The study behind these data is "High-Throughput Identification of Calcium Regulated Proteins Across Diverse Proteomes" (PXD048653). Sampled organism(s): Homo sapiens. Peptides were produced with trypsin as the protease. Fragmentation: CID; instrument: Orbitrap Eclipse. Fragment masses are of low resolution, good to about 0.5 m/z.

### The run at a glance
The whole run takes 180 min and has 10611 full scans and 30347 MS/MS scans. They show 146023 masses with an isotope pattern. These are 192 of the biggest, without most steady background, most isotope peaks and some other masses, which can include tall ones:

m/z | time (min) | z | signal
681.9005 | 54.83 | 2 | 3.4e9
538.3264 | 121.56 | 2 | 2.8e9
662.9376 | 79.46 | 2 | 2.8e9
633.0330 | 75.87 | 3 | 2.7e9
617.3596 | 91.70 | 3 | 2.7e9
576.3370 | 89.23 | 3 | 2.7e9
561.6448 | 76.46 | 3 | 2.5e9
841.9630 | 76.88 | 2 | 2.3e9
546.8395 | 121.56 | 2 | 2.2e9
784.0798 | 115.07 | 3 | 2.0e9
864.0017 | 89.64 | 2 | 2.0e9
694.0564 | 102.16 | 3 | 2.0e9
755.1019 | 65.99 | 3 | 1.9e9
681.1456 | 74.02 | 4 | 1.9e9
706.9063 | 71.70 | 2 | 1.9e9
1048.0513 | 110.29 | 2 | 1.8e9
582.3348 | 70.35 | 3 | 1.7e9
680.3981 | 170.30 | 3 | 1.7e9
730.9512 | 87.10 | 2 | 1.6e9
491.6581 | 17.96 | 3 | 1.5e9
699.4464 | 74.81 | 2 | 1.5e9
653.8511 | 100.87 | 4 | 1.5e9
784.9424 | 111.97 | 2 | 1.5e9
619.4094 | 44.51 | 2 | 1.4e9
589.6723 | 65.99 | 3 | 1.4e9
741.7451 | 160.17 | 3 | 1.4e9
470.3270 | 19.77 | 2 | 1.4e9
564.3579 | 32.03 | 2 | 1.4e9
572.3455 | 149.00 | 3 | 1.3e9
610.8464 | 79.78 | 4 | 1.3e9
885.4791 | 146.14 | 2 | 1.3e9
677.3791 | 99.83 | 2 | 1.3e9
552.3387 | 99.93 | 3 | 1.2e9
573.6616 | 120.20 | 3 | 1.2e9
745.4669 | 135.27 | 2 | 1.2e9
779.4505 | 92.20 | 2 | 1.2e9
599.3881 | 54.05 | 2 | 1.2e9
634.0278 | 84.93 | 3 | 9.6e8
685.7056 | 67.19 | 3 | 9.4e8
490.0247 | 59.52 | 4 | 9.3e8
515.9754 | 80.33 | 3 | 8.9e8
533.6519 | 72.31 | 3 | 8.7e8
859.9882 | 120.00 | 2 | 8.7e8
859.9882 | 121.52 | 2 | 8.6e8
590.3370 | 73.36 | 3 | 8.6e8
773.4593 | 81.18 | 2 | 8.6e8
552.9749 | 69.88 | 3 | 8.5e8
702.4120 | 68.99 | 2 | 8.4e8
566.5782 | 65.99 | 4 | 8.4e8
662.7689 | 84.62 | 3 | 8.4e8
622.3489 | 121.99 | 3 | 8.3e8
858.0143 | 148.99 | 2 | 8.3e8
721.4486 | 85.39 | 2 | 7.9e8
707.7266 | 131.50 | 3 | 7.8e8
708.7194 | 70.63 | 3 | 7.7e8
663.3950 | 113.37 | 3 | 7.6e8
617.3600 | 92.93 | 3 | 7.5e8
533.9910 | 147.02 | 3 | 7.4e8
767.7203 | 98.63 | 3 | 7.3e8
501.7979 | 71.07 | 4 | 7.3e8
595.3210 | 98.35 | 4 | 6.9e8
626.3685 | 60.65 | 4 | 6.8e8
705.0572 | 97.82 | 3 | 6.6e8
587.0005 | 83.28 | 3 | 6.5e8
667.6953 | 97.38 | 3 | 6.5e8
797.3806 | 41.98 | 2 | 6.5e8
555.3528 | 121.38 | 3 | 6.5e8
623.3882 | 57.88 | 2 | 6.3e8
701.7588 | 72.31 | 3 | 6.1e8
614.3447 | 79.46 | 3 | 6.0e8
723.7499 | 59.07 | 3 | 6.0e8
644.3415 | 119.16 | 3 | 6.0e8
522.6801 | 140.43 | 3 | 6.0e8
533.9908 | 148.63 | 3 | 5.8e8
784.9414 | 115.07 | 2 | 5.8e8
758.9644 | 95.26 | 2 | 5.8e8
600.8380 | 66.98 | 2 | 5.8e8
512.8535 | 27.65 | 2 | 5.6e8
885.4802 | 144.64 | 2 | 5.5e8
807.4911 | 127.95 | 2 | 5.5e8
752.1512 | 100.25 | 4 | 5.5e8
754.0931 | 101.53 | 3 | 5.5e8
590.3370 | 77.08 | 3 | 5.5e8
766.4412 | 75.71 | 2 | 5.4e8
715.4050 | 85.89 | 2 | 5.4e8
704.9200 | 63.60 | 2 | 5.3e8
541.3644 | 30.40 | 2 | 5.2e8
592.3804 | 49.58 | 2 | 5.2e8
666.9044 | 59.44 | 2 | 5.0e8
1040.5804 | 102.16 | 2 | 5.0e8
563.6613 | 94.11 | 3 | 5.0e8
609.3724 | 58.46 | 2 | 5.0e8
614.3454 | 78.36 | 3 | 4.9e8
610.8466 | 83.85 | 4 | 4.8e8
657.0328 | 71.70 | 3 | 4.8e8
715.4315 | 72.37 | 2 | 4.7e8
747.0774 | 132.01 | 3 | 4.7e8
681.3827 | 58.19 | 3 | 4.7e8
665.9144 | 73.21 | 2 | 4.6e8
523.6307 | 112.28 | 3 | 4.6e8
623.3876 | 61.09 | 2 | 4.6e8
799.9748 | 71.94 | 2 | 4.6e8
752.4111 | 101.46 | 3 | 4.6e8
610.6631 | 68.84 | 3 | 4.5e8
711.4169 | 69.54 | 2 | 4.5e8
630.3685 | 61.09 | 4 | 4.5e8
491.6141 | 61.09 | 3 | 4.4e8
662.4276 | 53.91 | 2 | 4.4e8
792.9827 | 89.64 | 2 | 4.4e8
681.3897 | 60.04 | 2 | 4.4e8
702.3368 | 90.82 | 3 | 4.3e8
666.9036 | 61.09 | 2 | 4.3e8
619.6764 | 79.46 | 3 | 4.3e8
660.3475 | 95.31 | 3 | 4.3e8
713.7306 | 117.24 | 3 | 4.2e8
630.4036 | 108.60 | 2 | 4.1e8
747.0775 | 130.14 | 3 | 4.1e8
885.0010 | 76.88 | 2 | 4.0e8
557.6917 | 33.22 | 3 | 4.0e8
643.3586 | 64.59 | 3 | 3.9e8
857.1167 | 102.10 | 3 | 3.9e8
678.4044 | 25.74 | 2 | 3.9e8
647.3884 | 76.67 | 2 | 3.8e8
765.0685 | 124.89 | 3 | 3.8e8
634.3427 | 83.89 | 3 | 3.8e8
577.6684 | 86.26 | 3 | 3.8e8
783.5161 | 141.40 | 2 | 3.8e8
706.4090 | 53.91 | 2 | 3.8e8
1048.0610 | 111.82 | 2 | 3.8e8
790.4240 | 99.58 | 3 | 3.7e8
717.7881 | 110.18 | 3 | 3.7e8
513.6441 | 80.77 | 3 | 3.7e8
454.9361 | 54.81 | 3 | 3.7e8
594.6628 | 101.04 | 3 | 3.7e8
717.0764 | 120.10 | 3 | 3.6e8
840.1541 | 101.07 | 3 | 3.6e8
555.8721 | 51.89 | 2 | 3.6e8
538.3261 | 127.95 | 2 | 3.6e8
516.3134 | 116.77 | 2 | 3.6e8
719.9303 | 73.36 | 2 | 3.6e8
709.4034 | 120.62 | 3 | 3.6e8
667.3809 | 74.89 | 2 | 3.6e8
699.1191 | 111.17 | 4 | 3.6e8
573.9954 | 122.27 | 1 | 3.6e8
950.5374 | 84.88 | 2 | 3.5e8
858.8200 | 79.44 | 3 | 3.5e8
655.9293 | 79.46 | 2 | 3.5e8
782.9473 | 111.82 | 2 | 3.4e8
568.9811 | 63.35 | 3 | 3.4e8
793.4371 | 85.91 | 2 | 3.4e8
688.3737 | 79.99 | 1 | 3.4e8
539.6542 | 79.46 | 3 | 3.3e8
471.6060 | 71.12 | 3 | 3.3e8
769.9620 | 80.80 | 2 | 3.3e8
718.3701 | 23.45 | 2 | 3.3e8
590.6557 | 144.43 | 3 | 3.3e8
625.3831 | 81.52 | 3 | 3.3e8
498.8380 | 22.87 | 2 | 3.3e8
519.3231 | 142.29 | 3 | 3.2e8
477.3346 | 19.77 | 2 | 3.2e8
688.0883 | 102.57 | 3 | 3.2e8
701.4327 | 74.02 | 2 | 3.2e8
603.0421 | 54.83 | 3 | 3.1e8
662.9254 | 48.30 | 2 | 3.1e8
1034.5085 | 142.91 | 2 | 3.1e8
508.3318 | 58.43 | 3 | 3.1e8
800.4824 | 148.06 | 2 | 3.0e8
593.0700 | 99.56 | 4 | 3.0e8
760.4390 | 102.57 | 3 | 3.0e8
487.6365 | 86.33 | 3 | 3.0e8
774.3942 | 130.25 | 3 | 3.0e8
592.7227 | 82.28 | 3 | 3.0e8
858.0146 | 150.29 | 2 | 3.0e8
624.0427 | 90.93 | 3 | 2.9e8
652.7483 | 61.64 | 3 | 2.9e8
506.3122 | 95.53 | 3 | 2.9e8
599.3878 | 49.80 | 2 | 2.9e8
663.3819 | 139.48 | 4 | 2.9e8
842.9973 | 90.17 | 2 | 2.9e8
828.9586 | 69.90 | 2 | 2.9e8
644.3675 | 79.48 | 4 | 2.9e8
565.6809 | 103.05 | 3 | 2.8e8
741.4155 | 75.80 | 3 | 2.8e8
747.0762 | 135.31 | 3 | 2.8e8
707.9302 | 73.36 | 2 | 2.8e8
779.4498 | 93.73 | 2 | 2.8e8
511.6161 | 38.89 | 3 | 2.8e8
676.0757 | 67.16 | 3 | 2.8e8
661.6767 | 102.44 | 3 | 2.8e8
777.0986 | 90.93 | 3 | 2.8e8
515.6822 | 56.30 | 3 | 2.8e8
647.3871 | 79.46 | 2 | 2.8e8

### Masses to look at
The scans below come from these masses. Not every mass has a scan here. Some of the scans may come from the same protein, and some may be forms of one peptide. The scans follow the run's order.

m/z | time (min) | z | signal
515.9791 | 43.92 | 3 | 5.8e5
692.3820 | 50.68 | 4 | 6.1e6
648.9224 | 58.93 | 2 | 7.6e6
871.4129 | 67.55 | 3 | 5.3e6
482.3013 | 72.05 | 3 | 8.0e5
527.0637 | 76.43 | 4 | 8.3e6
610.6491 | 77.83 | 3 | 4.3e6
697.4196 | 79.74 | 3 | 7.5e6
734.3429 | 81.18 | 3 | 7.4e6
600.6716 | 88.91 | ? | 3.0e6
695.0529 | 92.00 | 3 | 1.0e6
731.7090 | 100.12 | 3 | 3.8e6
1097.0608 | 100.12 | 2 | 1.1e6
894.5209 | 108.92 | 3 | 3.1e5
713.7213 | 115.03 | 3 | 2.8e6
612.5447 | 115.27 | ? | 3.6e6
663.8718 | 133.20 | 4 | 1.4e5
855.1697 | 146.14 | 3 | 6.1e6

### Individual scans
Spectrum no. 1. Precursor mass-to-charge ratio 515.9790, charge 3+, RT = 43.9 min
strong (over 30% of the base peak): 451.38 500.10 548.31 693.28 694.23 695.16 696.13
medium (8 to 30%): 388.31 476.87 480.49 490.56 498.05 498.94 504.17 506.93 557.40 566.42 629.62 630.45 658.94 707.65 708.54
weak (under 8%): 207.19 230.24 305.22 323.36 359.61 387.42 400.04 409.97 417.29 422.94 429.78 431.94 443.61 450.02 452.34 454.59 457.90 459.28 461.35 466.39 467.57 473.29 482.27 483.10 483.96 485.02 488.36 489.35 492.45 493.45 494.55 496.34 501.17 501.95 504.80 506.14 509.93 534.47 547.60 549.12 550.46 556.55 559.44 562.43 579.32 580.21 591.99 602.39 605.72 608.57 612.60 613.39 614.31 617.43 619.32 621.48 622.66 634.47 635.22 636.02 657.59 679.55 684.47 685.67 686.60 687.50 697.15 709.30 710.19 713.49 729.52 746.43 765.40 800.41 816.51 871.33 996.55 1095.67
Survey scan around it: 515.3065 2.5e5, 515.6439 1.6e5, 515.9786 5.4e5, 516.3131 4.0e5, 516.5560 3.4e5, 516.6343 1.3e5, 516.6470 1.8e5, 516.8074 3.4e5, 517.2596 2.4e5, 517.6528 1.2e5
Identified fragments:
451.38  y1
452.34  y1 M+1
489.35  b2
548.31  b7^2
566.42  y2
713.49  y3
746.43  b4
800.41  y4
1095.67  b7
What it could be:
1. (+304.21)-LARTSFDK(+304.21): 0.75

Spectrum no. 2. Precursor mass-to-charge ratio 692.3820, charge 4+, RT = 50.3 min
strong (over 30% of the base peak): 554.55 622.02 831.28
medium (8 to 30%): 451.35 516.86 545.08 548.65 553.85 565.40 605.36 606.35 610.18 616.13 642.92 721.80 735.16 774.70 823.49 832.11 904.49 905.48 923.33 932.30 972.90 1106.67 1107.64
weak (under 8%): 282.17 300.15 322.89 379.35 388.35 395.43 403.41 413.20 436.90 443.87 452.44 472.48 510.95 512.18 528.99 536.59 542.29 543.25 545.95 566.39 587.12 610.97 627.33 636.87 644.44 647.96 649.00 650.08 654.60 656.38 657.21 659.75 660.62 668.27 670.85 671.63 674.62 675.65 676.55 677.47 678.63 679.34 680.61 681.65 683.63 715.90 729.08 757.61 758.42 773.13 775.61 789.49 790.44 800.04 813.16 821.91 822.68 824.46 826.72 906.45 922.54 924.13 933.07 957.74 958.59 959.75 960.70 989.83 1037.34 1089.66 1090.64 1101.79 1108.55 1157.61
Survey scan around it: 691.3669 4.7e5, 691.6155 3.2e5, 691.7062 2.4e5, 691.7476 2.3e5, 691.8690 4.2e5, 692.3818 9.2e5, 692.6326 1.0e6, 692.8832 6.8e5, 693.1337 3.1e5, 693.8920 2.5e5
Identified fragments:
451.35  y1
452.44  y1 M+1
553.85  y7^2
565.40  y2
566.39  y2 M+1
605.36  b3
606.35  b3 M+1
622.02  y11^3
721.80  y14^3
774.70  b9^2
789.49  b5
790.44  b5 M+1
823.49  y4
824.46  y4 M+1
831.28  b10^2
904.49  b6
922.54  y5
923.33  b12^2 or y11-H2O^2
932.30  y11^2
972.90  b13^2
1106.67  y7
1107.64  y7 M+1
What it could be:
1. (+304.21)-DGQPSDPNK(+304.21)LPSVEENK(+304.21): 0.99

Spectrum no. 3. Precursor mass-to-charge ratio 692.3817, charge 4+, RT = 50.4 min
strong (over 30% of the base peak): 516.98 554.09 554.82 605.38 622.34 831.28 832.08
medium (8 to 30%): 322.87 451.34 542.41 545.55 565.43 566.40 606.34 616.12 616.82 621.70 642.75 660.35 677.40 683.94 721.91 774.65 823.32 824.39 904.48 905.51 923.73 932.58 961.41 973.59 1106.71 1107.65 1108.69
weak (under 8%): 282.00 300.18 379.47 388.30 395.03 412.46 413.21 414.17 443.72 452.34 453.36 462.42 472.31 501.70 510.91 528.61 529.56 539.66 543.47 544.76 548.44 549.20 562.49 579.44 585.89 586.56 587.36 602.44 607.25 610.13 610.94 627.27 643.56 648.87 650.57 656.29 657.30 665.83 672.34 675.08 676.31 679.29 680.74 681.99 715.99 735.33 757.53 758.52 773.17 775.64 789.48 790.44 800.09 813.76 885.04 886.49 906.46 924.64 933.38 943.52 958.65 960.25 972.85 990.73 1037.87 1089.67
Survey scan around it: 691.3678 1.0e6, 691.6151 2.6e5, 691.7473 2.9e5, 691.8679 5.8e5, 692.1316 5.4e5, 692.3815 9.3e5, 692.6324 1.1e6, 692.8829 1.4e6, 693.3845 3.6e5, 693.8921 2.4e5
Same precursor as scan 2 and at about the same time. Shared peaks include scan 2's b6, b9^2, b10^2, y1, y2, y7, y7^2 and y11^3.
Identified fragments:
451.34  y1
452.34  y1 M+1
554.09  y7^2
565.43  y2
587.36  b3-H2O
605.38  b3
606.34  b3 M+1
621.70  y11^3
660.35  y12^3
677.40  y3-NH3
774.65  b9^2
789.48  b5
790.44  b5 M+1
831.28  b10^2
886.49  b6-H2O
904.48  b6
1089.67  y7-NH3
1106.71  y7
What it could be:
1. (+304.21)-DGQPSDPNK(+304.21)LPSVEENK(+304.21): 0.99

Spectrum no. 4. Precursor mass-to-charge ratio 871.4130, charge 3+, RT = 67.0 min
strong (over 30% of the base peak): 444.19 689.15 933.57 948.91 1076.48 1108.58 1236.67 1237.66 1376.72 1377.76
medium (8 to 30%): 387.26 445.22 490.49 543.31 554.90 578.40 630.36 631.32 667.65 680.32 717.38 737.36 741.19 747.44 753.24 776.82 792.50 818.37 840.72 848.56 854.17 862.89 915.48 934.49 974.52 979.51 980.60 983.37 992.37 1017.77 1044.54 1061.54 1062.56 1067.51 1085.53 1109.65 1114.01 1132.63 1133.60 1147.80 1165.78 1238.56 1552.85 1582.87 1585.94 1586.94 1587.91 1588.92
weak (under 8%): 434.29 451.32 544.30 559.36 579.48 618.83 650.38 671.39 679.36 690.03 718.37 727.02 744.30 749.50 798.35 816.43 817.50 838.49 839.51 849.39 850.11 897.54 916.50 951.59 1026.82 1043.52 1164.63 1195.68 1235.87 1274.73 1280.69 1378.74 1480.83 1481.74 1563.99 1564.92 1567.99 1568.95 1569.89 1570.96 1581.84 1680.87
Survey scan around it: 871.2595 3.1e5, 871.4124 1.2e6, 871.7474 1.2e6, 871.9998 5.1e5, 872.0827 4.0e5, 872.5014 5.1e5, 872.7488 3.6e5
Identified fragments:
387.26  y3
434.29  b1
444.19  y4
445.22  y4 M+1
490.49  b6^2
543.31  y5
544.30  y5 M+1
630.36  y6
631.32  y6 M+1
650.38  b3
689.15  y13^2
717.38  y7
718.37  y7 M+1
737.36  b4
741.19  b10^2
753.24  y14^2
776.82  b11^2
817.50  y15^2
818.37  y8
838.49  a5
840.72  b12^2
915.48  y9-H2O
933.57  y9
934.49  y9 M+1
948.91  b14^2
951.59  a6
979.51  b6
980.60  b6 M+1
992.37  b15^2
1043.52  y10-H2O
1044.54  y10-NH3
1061.54  y10
1062.56  y10 M+1
1108.58  b7
1109.65  b7 M+1
1114.01  b18^2
1132.63  y11
1236.67  b8
1237.66  b8 M+1
1376.72  y13
1377.76  y13 M+1
1480.83  b10
What it could be:
1. (+304.21)-EESSELEQPFAQDTSSVGPDR: 0.99

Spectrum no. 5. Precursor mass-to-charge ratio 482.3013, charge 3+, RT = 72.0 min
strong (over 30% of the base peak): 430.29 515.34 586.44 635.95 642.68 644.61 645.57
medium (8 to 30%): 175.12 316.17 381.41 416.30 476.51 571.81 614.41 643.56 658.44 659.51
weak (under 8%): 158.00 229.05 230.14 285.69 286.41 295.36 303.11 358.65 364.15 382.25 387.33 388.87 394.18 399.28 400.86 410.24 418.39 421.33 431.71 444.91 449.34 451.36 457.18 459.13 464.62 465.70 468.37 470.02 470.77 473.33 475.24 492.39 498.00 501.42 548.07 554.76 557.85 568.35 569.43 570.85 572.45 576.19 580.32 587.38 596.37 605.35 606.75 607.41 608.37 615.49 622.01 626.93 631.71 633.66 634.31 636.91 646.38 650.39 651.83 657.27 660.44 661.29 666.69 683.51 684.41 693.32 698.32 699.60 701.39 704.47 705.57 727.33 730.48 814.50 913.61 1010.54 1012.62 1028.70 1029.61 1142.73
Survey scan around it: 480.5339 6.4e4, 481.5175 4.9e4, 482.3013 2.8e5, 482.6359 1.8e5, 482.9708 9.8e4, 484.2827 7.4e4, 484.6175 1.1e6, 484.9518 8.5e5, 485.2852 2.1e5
Identified fragments:
175.12  y1
303.11  y2
316.17  b3^2
416.30  y3
418.39  b1
421.33  b5-H2O^2
430.29  b5^2
465.70  b6^2
475.24  b2
476.51  parent-H2O^3
515.34  y4
571.81  b8^2
586.44  y5
587.38  y5 M+1
614.41  b3-NH3
615.49  b3-NH3 M+1
635.95  b9^2
701.39  y6
814.50  y7
What it could be:
1. (+304.21)-LGRLDAVLQR: 0.99

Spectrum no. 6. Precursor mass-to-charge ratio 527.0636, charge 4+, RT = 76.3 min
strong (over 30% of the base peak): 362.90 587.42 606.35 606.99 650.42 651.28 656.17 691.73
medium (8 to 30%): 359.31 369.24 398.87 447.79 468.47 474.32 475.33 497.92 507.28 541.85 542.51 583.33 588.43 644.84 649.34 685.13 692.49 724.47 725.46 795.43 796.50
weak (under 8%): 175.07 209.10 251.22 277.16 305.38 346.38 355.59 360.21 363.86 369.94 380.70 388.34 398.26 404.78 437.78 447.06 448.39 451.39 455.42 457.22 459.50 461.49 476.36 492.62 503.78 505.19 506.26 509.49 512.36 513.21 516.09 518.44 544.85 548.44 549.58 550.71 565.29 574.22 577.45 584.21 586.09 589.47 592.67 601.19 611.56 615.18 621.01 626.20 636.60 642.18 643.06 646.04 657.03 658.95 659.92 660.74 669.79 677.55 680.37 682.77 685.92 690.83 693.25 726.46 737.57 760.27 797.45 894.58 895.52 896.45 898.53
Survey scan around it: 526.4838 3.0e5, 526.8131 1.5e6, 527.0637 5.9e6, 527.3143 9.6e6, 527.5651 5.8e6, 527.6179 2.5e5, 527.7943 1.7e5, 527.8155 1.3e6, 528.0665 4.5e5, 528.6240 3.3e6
Identified fragments:
359.31  y3
360.21  y3 M+1
362.90  y6^2
369.24  b1^2
398.26  y7^2
447.79  y8^2
468.47  b3^2
474.32  y4
475.33  y4 M+1
507.28  b8^3
541.85  b4^2
583.33  b10^3
587.42  y5
588.43  y5 M+1
606.35  b5^2
656.17  b6^2
685.13  y12^2
691.73  b7^2
724.47  y6
795.43  y7
894.58  y8
895.52  y8 M+1
What it could be:
1. (+304.21)-K(+304.21)PTFEVAHLDLAR: 0.99

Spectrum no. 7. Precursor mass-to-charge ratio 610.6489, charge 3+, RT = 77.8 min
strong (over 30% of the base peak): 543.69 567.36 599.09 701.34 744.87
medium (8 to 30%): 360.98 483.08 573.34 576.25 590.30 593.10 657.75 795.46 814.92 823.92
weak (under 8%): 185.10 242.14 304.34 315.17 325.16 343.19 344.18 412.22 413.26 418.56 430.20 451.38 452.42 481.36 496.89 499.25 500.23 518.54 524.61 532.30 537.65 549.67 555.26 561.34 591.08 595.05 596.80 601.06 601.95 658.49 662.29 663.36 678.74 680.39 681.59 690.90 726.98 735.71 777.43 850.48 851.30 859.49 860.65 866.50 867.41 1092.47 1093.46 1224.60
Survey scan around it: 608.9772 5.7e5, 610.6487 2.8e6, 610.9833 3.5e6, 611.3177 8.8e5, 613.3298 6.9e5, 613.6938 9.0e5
Identified fragments:
304.34  y2^2
343.19  b4
360.98  y3^2
412.22  b5-H2O
413.26  b5-H2O M+1
418.56  y4^2
451.38  y1
452.42  y1 M+1
483.08  y5^2
499.25  b6-H2O
573.34  y12^3
576.25  y6^2
590.30  y2-NH3
657.75  y7^2
662.29  b7-H2O
701.34  y8^2
744.87  y9^2
814.92  y11-NH3^2 or y11-H2O^2
823.92  y11^2
What it could be:
1. (+42.01)-AAGTSSYWEDLRK(+304.21): 0.99

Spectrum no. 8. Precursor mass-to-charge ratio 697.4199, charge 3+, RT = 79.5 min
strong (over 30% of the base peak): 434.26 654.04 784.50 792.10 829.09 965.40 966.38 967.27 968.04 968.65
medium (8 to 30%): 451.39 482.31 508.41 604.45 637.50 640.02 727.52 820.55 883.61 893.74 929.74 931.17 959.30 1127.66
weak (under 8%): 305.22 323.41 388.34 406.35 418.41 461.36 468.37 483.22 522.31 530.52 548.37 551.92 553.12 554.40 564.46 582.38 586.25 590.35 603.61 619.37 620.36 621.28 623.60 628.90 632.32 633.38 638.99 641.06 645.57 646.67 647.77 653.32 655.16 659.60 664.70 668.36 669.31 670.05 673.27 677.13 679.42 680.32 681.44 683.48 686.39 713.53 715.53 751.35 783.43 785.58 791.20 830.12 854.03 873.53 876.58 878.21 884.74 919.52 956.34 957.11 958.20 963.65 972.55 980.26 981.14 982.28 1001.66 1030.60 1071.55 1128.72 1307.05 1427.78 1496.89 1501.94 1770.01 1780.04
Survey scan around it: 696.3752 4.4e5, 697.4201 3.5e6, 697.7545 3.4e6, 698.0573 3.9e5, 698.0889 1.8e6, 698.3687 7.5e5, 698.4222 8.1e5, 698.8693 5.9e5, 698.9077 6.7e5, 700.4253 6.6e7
Identified fragments:
406.35  a1
434.26  b1
451.39  y1
482.31  b3^2
508.41  y2
564.46  y7^2
604.45  b5^2
637.50  y3
654.04  b6^2
727.52  b7^2
784.50  y4
785.58  y4 M+1
792.10  b8^2
829.09  y9^2
883.61  y5
884.74  y5 M+1
963.65  b3
1030.60  y6
1127.66  y7
1128.72  y7 M+1
What it could be:
1. (+304.21)-EPK(+304.21)PFVFEGK(+304.21): 0.99

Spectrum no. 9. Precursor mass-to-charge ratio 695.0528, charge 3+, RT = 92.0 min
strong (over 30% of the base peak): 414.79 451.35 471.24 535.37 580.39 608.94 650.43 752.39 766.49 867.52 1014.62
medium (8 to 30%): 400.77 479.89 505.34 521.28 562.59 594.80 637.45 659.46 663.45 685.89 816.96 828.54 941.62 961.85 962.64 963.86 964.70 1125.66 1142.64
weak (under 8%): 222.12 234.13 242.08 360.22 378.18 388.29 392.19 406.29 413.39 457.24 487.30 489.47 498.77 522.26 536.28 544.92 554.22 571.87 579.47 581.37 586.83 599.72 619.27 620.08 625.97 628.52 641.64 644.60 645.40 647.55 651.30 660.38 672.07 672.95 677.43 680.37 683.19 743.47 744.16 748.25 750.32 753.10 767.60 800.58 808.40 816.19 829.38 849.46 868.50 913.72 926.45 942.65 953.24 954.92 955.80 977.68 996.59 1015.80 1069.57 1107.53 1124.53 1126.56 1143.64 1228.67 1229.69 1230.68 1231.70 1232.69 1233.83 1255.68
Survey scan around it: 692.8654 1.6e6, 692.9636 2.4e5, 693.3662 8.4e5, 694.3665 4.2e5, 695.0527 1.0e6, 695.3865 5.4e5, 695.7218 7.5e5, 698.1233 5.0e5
Identified fragments:
406.29  b1
414.79  b4^2
451.35  y1
471.24  b5^2
505.34  b2
521.28  y10-H2O^3 or y10-NH3^3
535.37  b6^2
571.87  y7^2
580.39  y2
581.37  y2 M+1
608.94  b7^2
628.52  y8^2
650.43  b8-H2O^2
659.46  b8^2
663.45  a3
677.43  y3-H2O
685.89  b9-H2O^2
752.39  b10^2
766.49  y4
767.60  y4 M+1
816.96  b11^2
828.54  b4
829.38  b4 M+1
849.46  y5-H2O
867.52  y5
868.50  y5 M+1
941.62  b5
942.65  b5 M+1
996.59  y6-H2O
1014.62  y6
1015.80  y6 M+1
1069.57  b6
1125.66  y7-NH3
1126.56  y7-NH3 M+1
1142.64  y7
1143.64  y7 M+1
1255.68  y8
What it could be:
1. (+304.21)-TVWHIQFTADEK(+304.21): 0.99

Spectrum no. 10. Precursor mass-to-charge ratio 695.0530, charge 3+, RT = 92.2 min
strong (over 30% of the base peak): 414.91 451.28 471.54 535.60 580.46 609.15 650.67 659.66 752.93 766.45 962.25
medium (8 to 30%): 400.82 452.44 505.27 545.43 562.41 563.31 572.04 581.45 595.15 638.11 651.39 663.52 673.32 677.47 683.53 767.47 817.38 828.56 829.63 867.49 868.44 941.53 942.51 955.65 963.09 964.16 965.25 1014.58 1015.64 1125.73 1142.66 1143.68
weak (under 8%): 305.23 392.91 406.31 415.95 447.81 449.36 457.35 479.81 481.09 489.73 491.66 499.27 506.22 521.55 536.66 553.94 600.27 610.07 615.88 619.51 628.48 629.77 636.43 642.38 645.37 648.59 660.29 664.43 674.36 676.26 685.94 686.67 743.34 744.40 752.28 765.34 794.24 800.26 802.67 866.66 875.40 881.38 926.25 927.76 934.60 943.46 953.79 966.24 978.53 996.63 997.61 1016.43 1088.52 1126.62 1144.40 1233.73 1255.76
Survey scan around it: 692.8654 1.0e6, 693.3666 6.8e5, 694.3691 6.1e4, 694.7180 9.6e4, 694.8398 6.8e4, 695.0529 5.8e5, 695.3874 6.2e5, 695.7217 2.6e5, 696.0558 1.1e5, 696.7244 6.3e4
The same precursor as scan 9 and at about the same time. The peaks in common include scan 9's y2, y4, y5, y6, y7, y7^2, y8 and y8^2.
Identified fragments:
406.31  b1
414.91  b4^2
451.28  y1
452.44  y1 M+1
471.54  b5^2
505.27  b2
506.22  b2 M+1
535.60  b6^2
562.41  y2-H2O
572.04  y7^2
580.46  y2
581.45  y2 M+1
609.15  b7^2
628.48  y8^2
650.67  b8-H2O^2
659.66  b8^2
663.52  a3
673.32  b3-H2O
674.36  b3-H2O M+1
677.47  y3-H2O
766.45  y4
767.47  y4 M+1
817.38  b11^2
828.56  b4
829.63  b4 M+1
867.49  y5
868.44  y5 M+1
941.53  b5
942.51  b5 M+1
1014.58  y6
1142.66  y7
1143.68  y7 M+1
1255.76  y8
What it could be:
1. (+304.21)-TVWHIQFTADEK(+304.21): 0.99

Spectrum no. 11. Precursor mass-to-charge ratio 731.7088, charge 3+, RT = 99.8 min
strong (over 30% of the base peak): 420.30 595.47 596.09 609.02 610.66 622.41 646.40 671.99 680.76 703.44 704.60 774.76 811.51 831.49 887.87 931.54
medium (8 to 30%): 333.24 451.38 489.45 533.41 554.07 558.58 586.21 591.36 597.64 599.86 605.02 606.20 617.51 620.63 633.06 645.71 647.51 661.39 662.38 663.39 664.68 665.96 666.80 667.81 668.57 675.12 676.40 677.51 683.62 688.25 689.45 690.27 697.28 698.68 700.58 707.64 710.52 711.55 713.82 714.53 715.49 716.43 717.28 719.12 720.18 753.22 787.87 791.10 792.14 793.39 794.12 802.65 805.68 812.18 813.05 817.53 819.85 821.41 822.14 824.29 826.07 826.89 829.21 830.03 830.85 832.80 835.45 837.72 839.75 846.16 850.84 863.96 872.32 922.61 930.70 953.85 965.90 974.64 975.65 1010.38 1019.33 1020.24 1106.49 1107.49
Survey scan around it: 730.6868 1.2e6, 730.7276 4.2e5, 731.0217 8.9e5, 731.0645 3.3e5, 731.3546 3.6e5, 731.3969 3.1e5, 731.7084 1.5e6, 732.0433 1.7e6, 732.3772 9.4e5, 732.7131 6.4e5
Identified fragments:
333.24  y3
420.30  y4
533.41  y5
591.36  a3
609.02  y12^2
610.66  b9^2
646.40  y6
647.51  y6 M+1
689.45  b11^2
703.44  y7
774.76  b13^2
887.87  b15^2
974.64  y10 or b17^2
1106.49  b8
What it could be:
1. (+304.21)-C(+57.02)GPDGGEEIASIGILSSAR: 0.90

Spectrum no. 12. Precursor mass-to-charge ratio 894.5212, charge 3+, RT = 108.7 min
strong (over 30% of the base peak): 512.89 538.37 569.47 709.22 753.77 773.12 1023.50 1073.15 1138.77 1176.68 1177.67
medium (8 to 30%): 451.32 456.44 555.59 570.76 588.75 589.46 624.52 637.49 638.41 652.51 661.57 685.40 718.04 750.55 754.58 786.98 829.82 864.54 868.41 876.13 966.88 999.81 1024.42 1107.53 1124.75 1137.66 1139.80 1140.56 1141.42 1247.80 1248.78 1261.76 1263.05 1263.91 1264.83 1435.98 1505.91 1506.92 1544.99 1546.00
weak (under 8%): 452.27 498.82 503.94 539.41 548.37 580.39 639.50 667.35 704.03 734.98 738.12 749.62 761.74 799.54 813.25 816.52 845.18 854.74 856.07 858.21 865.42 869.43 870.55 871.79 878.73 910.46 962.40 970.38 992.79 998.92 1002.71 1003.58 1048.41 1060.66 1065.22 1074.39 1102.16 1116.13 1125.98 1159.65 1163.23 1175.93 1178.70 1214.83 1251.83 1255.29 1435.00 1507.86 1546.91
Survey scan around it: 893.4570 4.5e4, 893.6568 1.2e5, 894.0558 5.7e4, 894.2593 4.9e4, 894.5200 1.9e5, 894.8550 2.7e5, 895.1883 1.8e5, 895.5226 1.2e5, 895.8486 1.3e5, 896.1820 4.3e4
Identified fragments:
451.32  y1
456.44  b6^2
512.89  b7^2
538.37  y2
539.41  y2 M+1
548.37  b3
569.47  b8^2
624.52  y9^2
637.49  y3
638.41  y3 M+1
652.51  b10-H2O^2
661.57  b10^2
667.35  b4-H2O
685.40  b4
709.22  b11-H2O^2
718.04  b11^2
750.55  y4
753.77  b12^2
773.12  y12^2
829.82  y13^2
864.54  y5
865.42  y5 M+1
966.88  b16^2
1023.50  b17^2
1116.13  b19^2
1137.66  b8
1159.65  y8-NH3
1176.68  y8
1247.80  y9
1248.78  y9 M+1
1505.91  b12
1506.92  b12 M+1
1544.99  y12
What it could be:
1. (+304.21)-VGSHPELLPSIAPSQNLVSK(+304.21): 0.99

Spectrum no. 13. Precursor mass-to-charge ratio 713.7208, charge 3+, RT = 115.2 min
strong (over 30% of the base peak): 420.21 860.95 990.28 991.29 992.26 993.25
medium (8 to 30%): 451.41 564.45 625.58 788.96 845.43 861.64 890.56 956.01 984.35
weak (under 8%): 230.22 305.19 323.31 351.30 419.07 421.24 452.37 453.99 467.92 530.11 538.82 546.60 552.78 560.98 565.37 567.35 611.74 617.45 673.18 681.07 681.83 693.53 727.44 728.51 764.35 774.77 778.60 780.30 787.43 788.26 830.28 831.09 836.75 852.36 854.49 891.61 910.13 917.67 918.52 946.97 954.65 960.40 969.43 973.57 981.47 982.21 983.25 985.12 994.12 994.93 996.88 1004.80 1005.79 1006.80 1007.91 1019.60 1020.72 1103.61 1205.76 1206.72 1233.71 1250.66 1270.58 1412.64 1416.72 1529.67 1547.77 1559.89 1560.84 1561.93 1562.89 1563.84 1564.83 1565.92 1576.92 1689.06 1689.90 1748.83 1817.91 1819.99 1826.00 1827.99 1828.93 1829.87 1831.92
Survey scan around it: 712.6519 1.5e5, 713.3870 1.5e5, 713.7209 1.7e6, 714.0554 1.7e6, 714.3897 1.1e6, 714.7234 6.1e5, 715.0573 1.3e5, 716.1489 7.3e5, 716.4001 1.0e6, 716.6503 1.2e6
Identified fragments:
420.21  b1
421.24  b1 M+1
451.41  y1
452.37  y1 M+1
467.92  b5^2
564.45  y2
565.37  y2 M+1
567.35  b2
625.58  b7^2
727.44  y3
728.51  y3 M+1
860.95  y10^2
890.56  y4
1205.76  y6
What it could be:
1. (+304.21)-DFPNRWEYYLK(+304.21): 0.99

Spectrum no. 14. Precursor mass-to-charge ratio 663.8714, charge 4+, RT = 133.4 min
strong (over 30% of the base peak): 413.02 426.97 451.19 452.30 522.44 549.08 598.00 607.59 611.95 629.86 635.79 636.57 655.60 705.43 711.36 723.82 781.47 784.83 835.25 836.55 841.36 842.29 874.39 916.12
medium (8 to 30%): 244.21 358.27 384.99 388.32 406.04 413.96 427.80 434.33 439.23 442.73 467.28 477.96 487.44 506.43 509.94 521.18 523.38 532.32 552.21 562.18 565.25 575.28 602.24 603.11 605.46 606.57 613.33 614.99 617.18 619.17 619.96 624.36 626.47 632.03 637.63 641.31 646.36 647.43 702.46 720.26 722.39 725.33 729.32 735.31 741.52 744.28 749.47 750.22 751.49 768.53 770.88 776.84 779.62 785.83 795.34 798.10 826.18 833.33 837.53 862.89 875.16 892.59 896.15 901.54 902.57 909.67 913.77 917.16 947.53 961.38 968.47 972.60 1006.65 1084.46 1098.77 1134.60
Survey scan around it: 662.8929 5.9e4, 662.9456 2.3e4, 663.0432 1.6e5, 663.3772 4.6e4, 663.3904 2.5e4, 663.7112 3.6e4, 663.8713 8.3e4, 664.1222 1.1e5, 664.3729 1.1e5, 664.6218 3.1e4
Identified fragments:
426.97  b5^2
434.33  b1
451.19  y1
521.18  b2
522.44  y2
523.38  y2 M+1
549.08  b7^2
605.46  b8^2
607.59  y8^2
720.26  b10^2
722.39  y10^2
784.83  b11^2
835.25  y5
836.55  y12^2
841.36  b12^2
909.67  b13^2
972.60  y6
What it could be:
1. (+304.21)-ESPPHEDLMVQIHSILAK(+304.21): 0.99

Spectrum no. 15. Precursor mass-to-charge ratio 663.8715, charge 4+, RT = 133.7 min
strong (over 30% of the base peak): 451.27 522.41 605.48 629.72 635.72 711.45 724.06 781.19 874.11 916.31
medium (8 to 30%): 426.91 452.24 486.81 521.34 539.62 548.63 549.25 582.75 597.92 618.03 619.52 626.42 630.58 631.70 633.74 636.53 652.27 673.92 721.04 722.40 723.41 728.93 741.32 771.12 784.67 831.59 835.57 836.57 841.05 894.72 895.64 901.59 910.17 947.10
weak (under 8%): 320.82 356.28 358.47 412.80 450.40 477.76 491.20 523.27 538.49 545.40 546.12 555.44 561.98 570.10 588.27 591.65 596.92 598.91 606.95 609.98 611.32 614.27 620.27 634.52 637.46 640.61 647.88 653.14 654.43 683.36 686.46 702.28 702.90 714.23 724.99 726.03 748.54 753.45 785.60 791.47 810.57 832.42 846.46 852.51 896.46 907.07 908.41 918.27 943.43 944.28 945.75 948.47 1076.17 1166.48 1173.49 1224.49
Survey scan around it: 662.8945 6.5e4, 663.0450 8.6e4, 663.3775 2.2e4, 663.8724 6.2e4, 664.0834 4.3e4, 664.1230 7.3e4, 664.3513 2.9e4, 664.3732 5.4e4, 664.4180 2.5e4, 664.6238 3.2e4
The same precursor as scan 14 and at about the same time. Recurring here: that scan's b8^2, b11^2, b12^2, y1, y2, y5, y10^2 and y12^2.
Identified fragments:
426.91  b5^2
451.27  y1
452.24  y1 M+1
486.81  y6^2
521.34  b2
522.41  y2
523.27  y2 M+1
605.48  b8^2
635.72  y3 or b14^3
722.40  y10^2
748.54  y4
784.67  b11^2
835.57  y5
836.57  y12^2
841.05  b12^2
852.51  b5
What it could be:
1. (+304.21)-ESPPHEDLMVQIHSILAK(+304.21): 0.99

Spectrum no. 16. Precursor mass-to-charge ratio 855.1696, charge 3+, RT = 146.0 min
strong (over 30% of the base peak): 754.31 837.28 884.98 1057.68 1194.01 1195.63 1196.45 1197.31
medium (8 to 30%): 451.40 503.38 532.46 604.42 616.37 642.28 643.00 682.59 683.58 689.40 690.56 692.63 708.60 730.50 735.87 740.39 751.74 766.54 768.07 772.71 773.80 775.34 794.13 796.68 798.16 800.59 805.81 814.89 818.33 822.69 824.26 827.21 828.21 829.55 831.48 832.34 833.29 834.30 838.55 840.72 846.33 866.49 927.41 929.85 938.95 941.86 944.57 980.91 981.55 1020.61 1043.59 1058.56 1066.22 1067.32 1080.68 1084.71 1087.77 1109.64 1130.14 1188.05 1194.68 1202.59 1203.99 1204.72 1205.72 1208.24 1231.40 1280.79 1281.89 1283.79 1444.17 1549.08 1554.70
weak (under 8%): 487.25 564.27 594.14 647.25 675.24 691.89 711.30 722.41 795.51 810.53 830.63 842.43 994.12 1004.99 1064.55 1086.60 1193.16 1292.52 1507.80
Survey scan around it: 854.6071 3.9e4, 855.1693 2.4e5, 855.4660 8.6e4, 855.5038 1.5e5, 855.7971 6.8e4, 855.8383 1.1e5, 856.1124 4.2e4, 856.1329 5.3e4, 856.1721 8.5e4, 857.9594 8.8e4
Identified fragments: nothing assigned
What it could be: not identified

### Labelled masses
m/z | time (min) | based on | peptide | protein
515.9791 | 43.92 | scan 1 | (+304.21)-LARTSFDK(+304.21) (uncertain) | -
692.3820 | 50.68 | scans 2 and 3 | (+304.21)-DGQPSDPNK(+304.21)LPSVEENK(+304.21) | NCOA6
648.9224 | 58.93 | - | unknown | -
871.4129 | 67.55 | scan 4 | (+304.21)-EESSELEQPFAQDTSSVGPDR | SAFB (or a close relative)
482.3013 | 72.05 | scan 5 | (+304.21)-LGRLDAVLQR | PML
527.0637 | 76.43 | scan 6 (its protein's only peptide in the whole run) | (+304.21)-K(+304.21)PTFEVAHLDLAR | IFIT1 (rests on one peptide)
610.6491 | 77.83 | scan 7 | (+42.01)-AAGTSSYWEDLRK(+304.21) | GOSR1
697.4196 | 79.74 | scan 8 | (+304.21)-EPK(+304.21)PFVFEGK(+304.21) | AGTPBP1
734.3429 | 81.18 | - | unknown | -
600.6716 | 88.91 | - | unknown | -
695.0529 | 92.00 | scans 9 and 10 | (+304.21)-TVWHIQFTADEK(+304.21) | APAF1
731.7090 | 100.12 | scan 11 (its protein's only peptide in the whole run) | (+304.21)-C(+57.02)GPDGGEEIASIGILSSAR | PAAT (rests on one peptide)
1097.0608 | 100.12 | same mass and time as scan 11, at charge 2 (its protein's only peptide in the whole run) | (+304.21)-C(+57.02)GPDGGEEIASIGILSSAR | PAAT (rests on one peptide)
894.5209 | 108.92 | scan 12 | (+304.21)-VGSHPELLPSIAPSQNLVSK(+304.21) | NCOA6
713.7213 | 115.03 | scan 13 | (+304.21)-DFPNRWEYYLK(+304.21) | APAF1
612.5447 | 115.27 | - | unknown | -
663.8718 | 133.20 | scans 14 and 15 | (+304.21)-ESPPHEDLMVQIHSILAK(+304.21) | AGTPBP1
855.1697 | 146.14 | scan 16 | unknown | -

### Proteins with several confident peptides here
- Scans 2, 3 and 12: 2 peptides of Nuclear receptor coactivator 6 (NCOA6, Q14686). These scans cover residues 1461-1477 and 1954-1973 of its 2063 residues.
- Scans 8, 14 and 15: 2 peptides of Cytosolic carboxypeptidase 1 (AGTPBP1, Q9UPW5). These scans cover residues 124-141 and 442-451 of its 1226 residues.
- Scans 9, 10 and 13: 2 peptides of Apoptotic protease-activating factor 1 (APAF1, O14727). These scans cover residues 333-343 and 1005-1016 of its 1248 residues.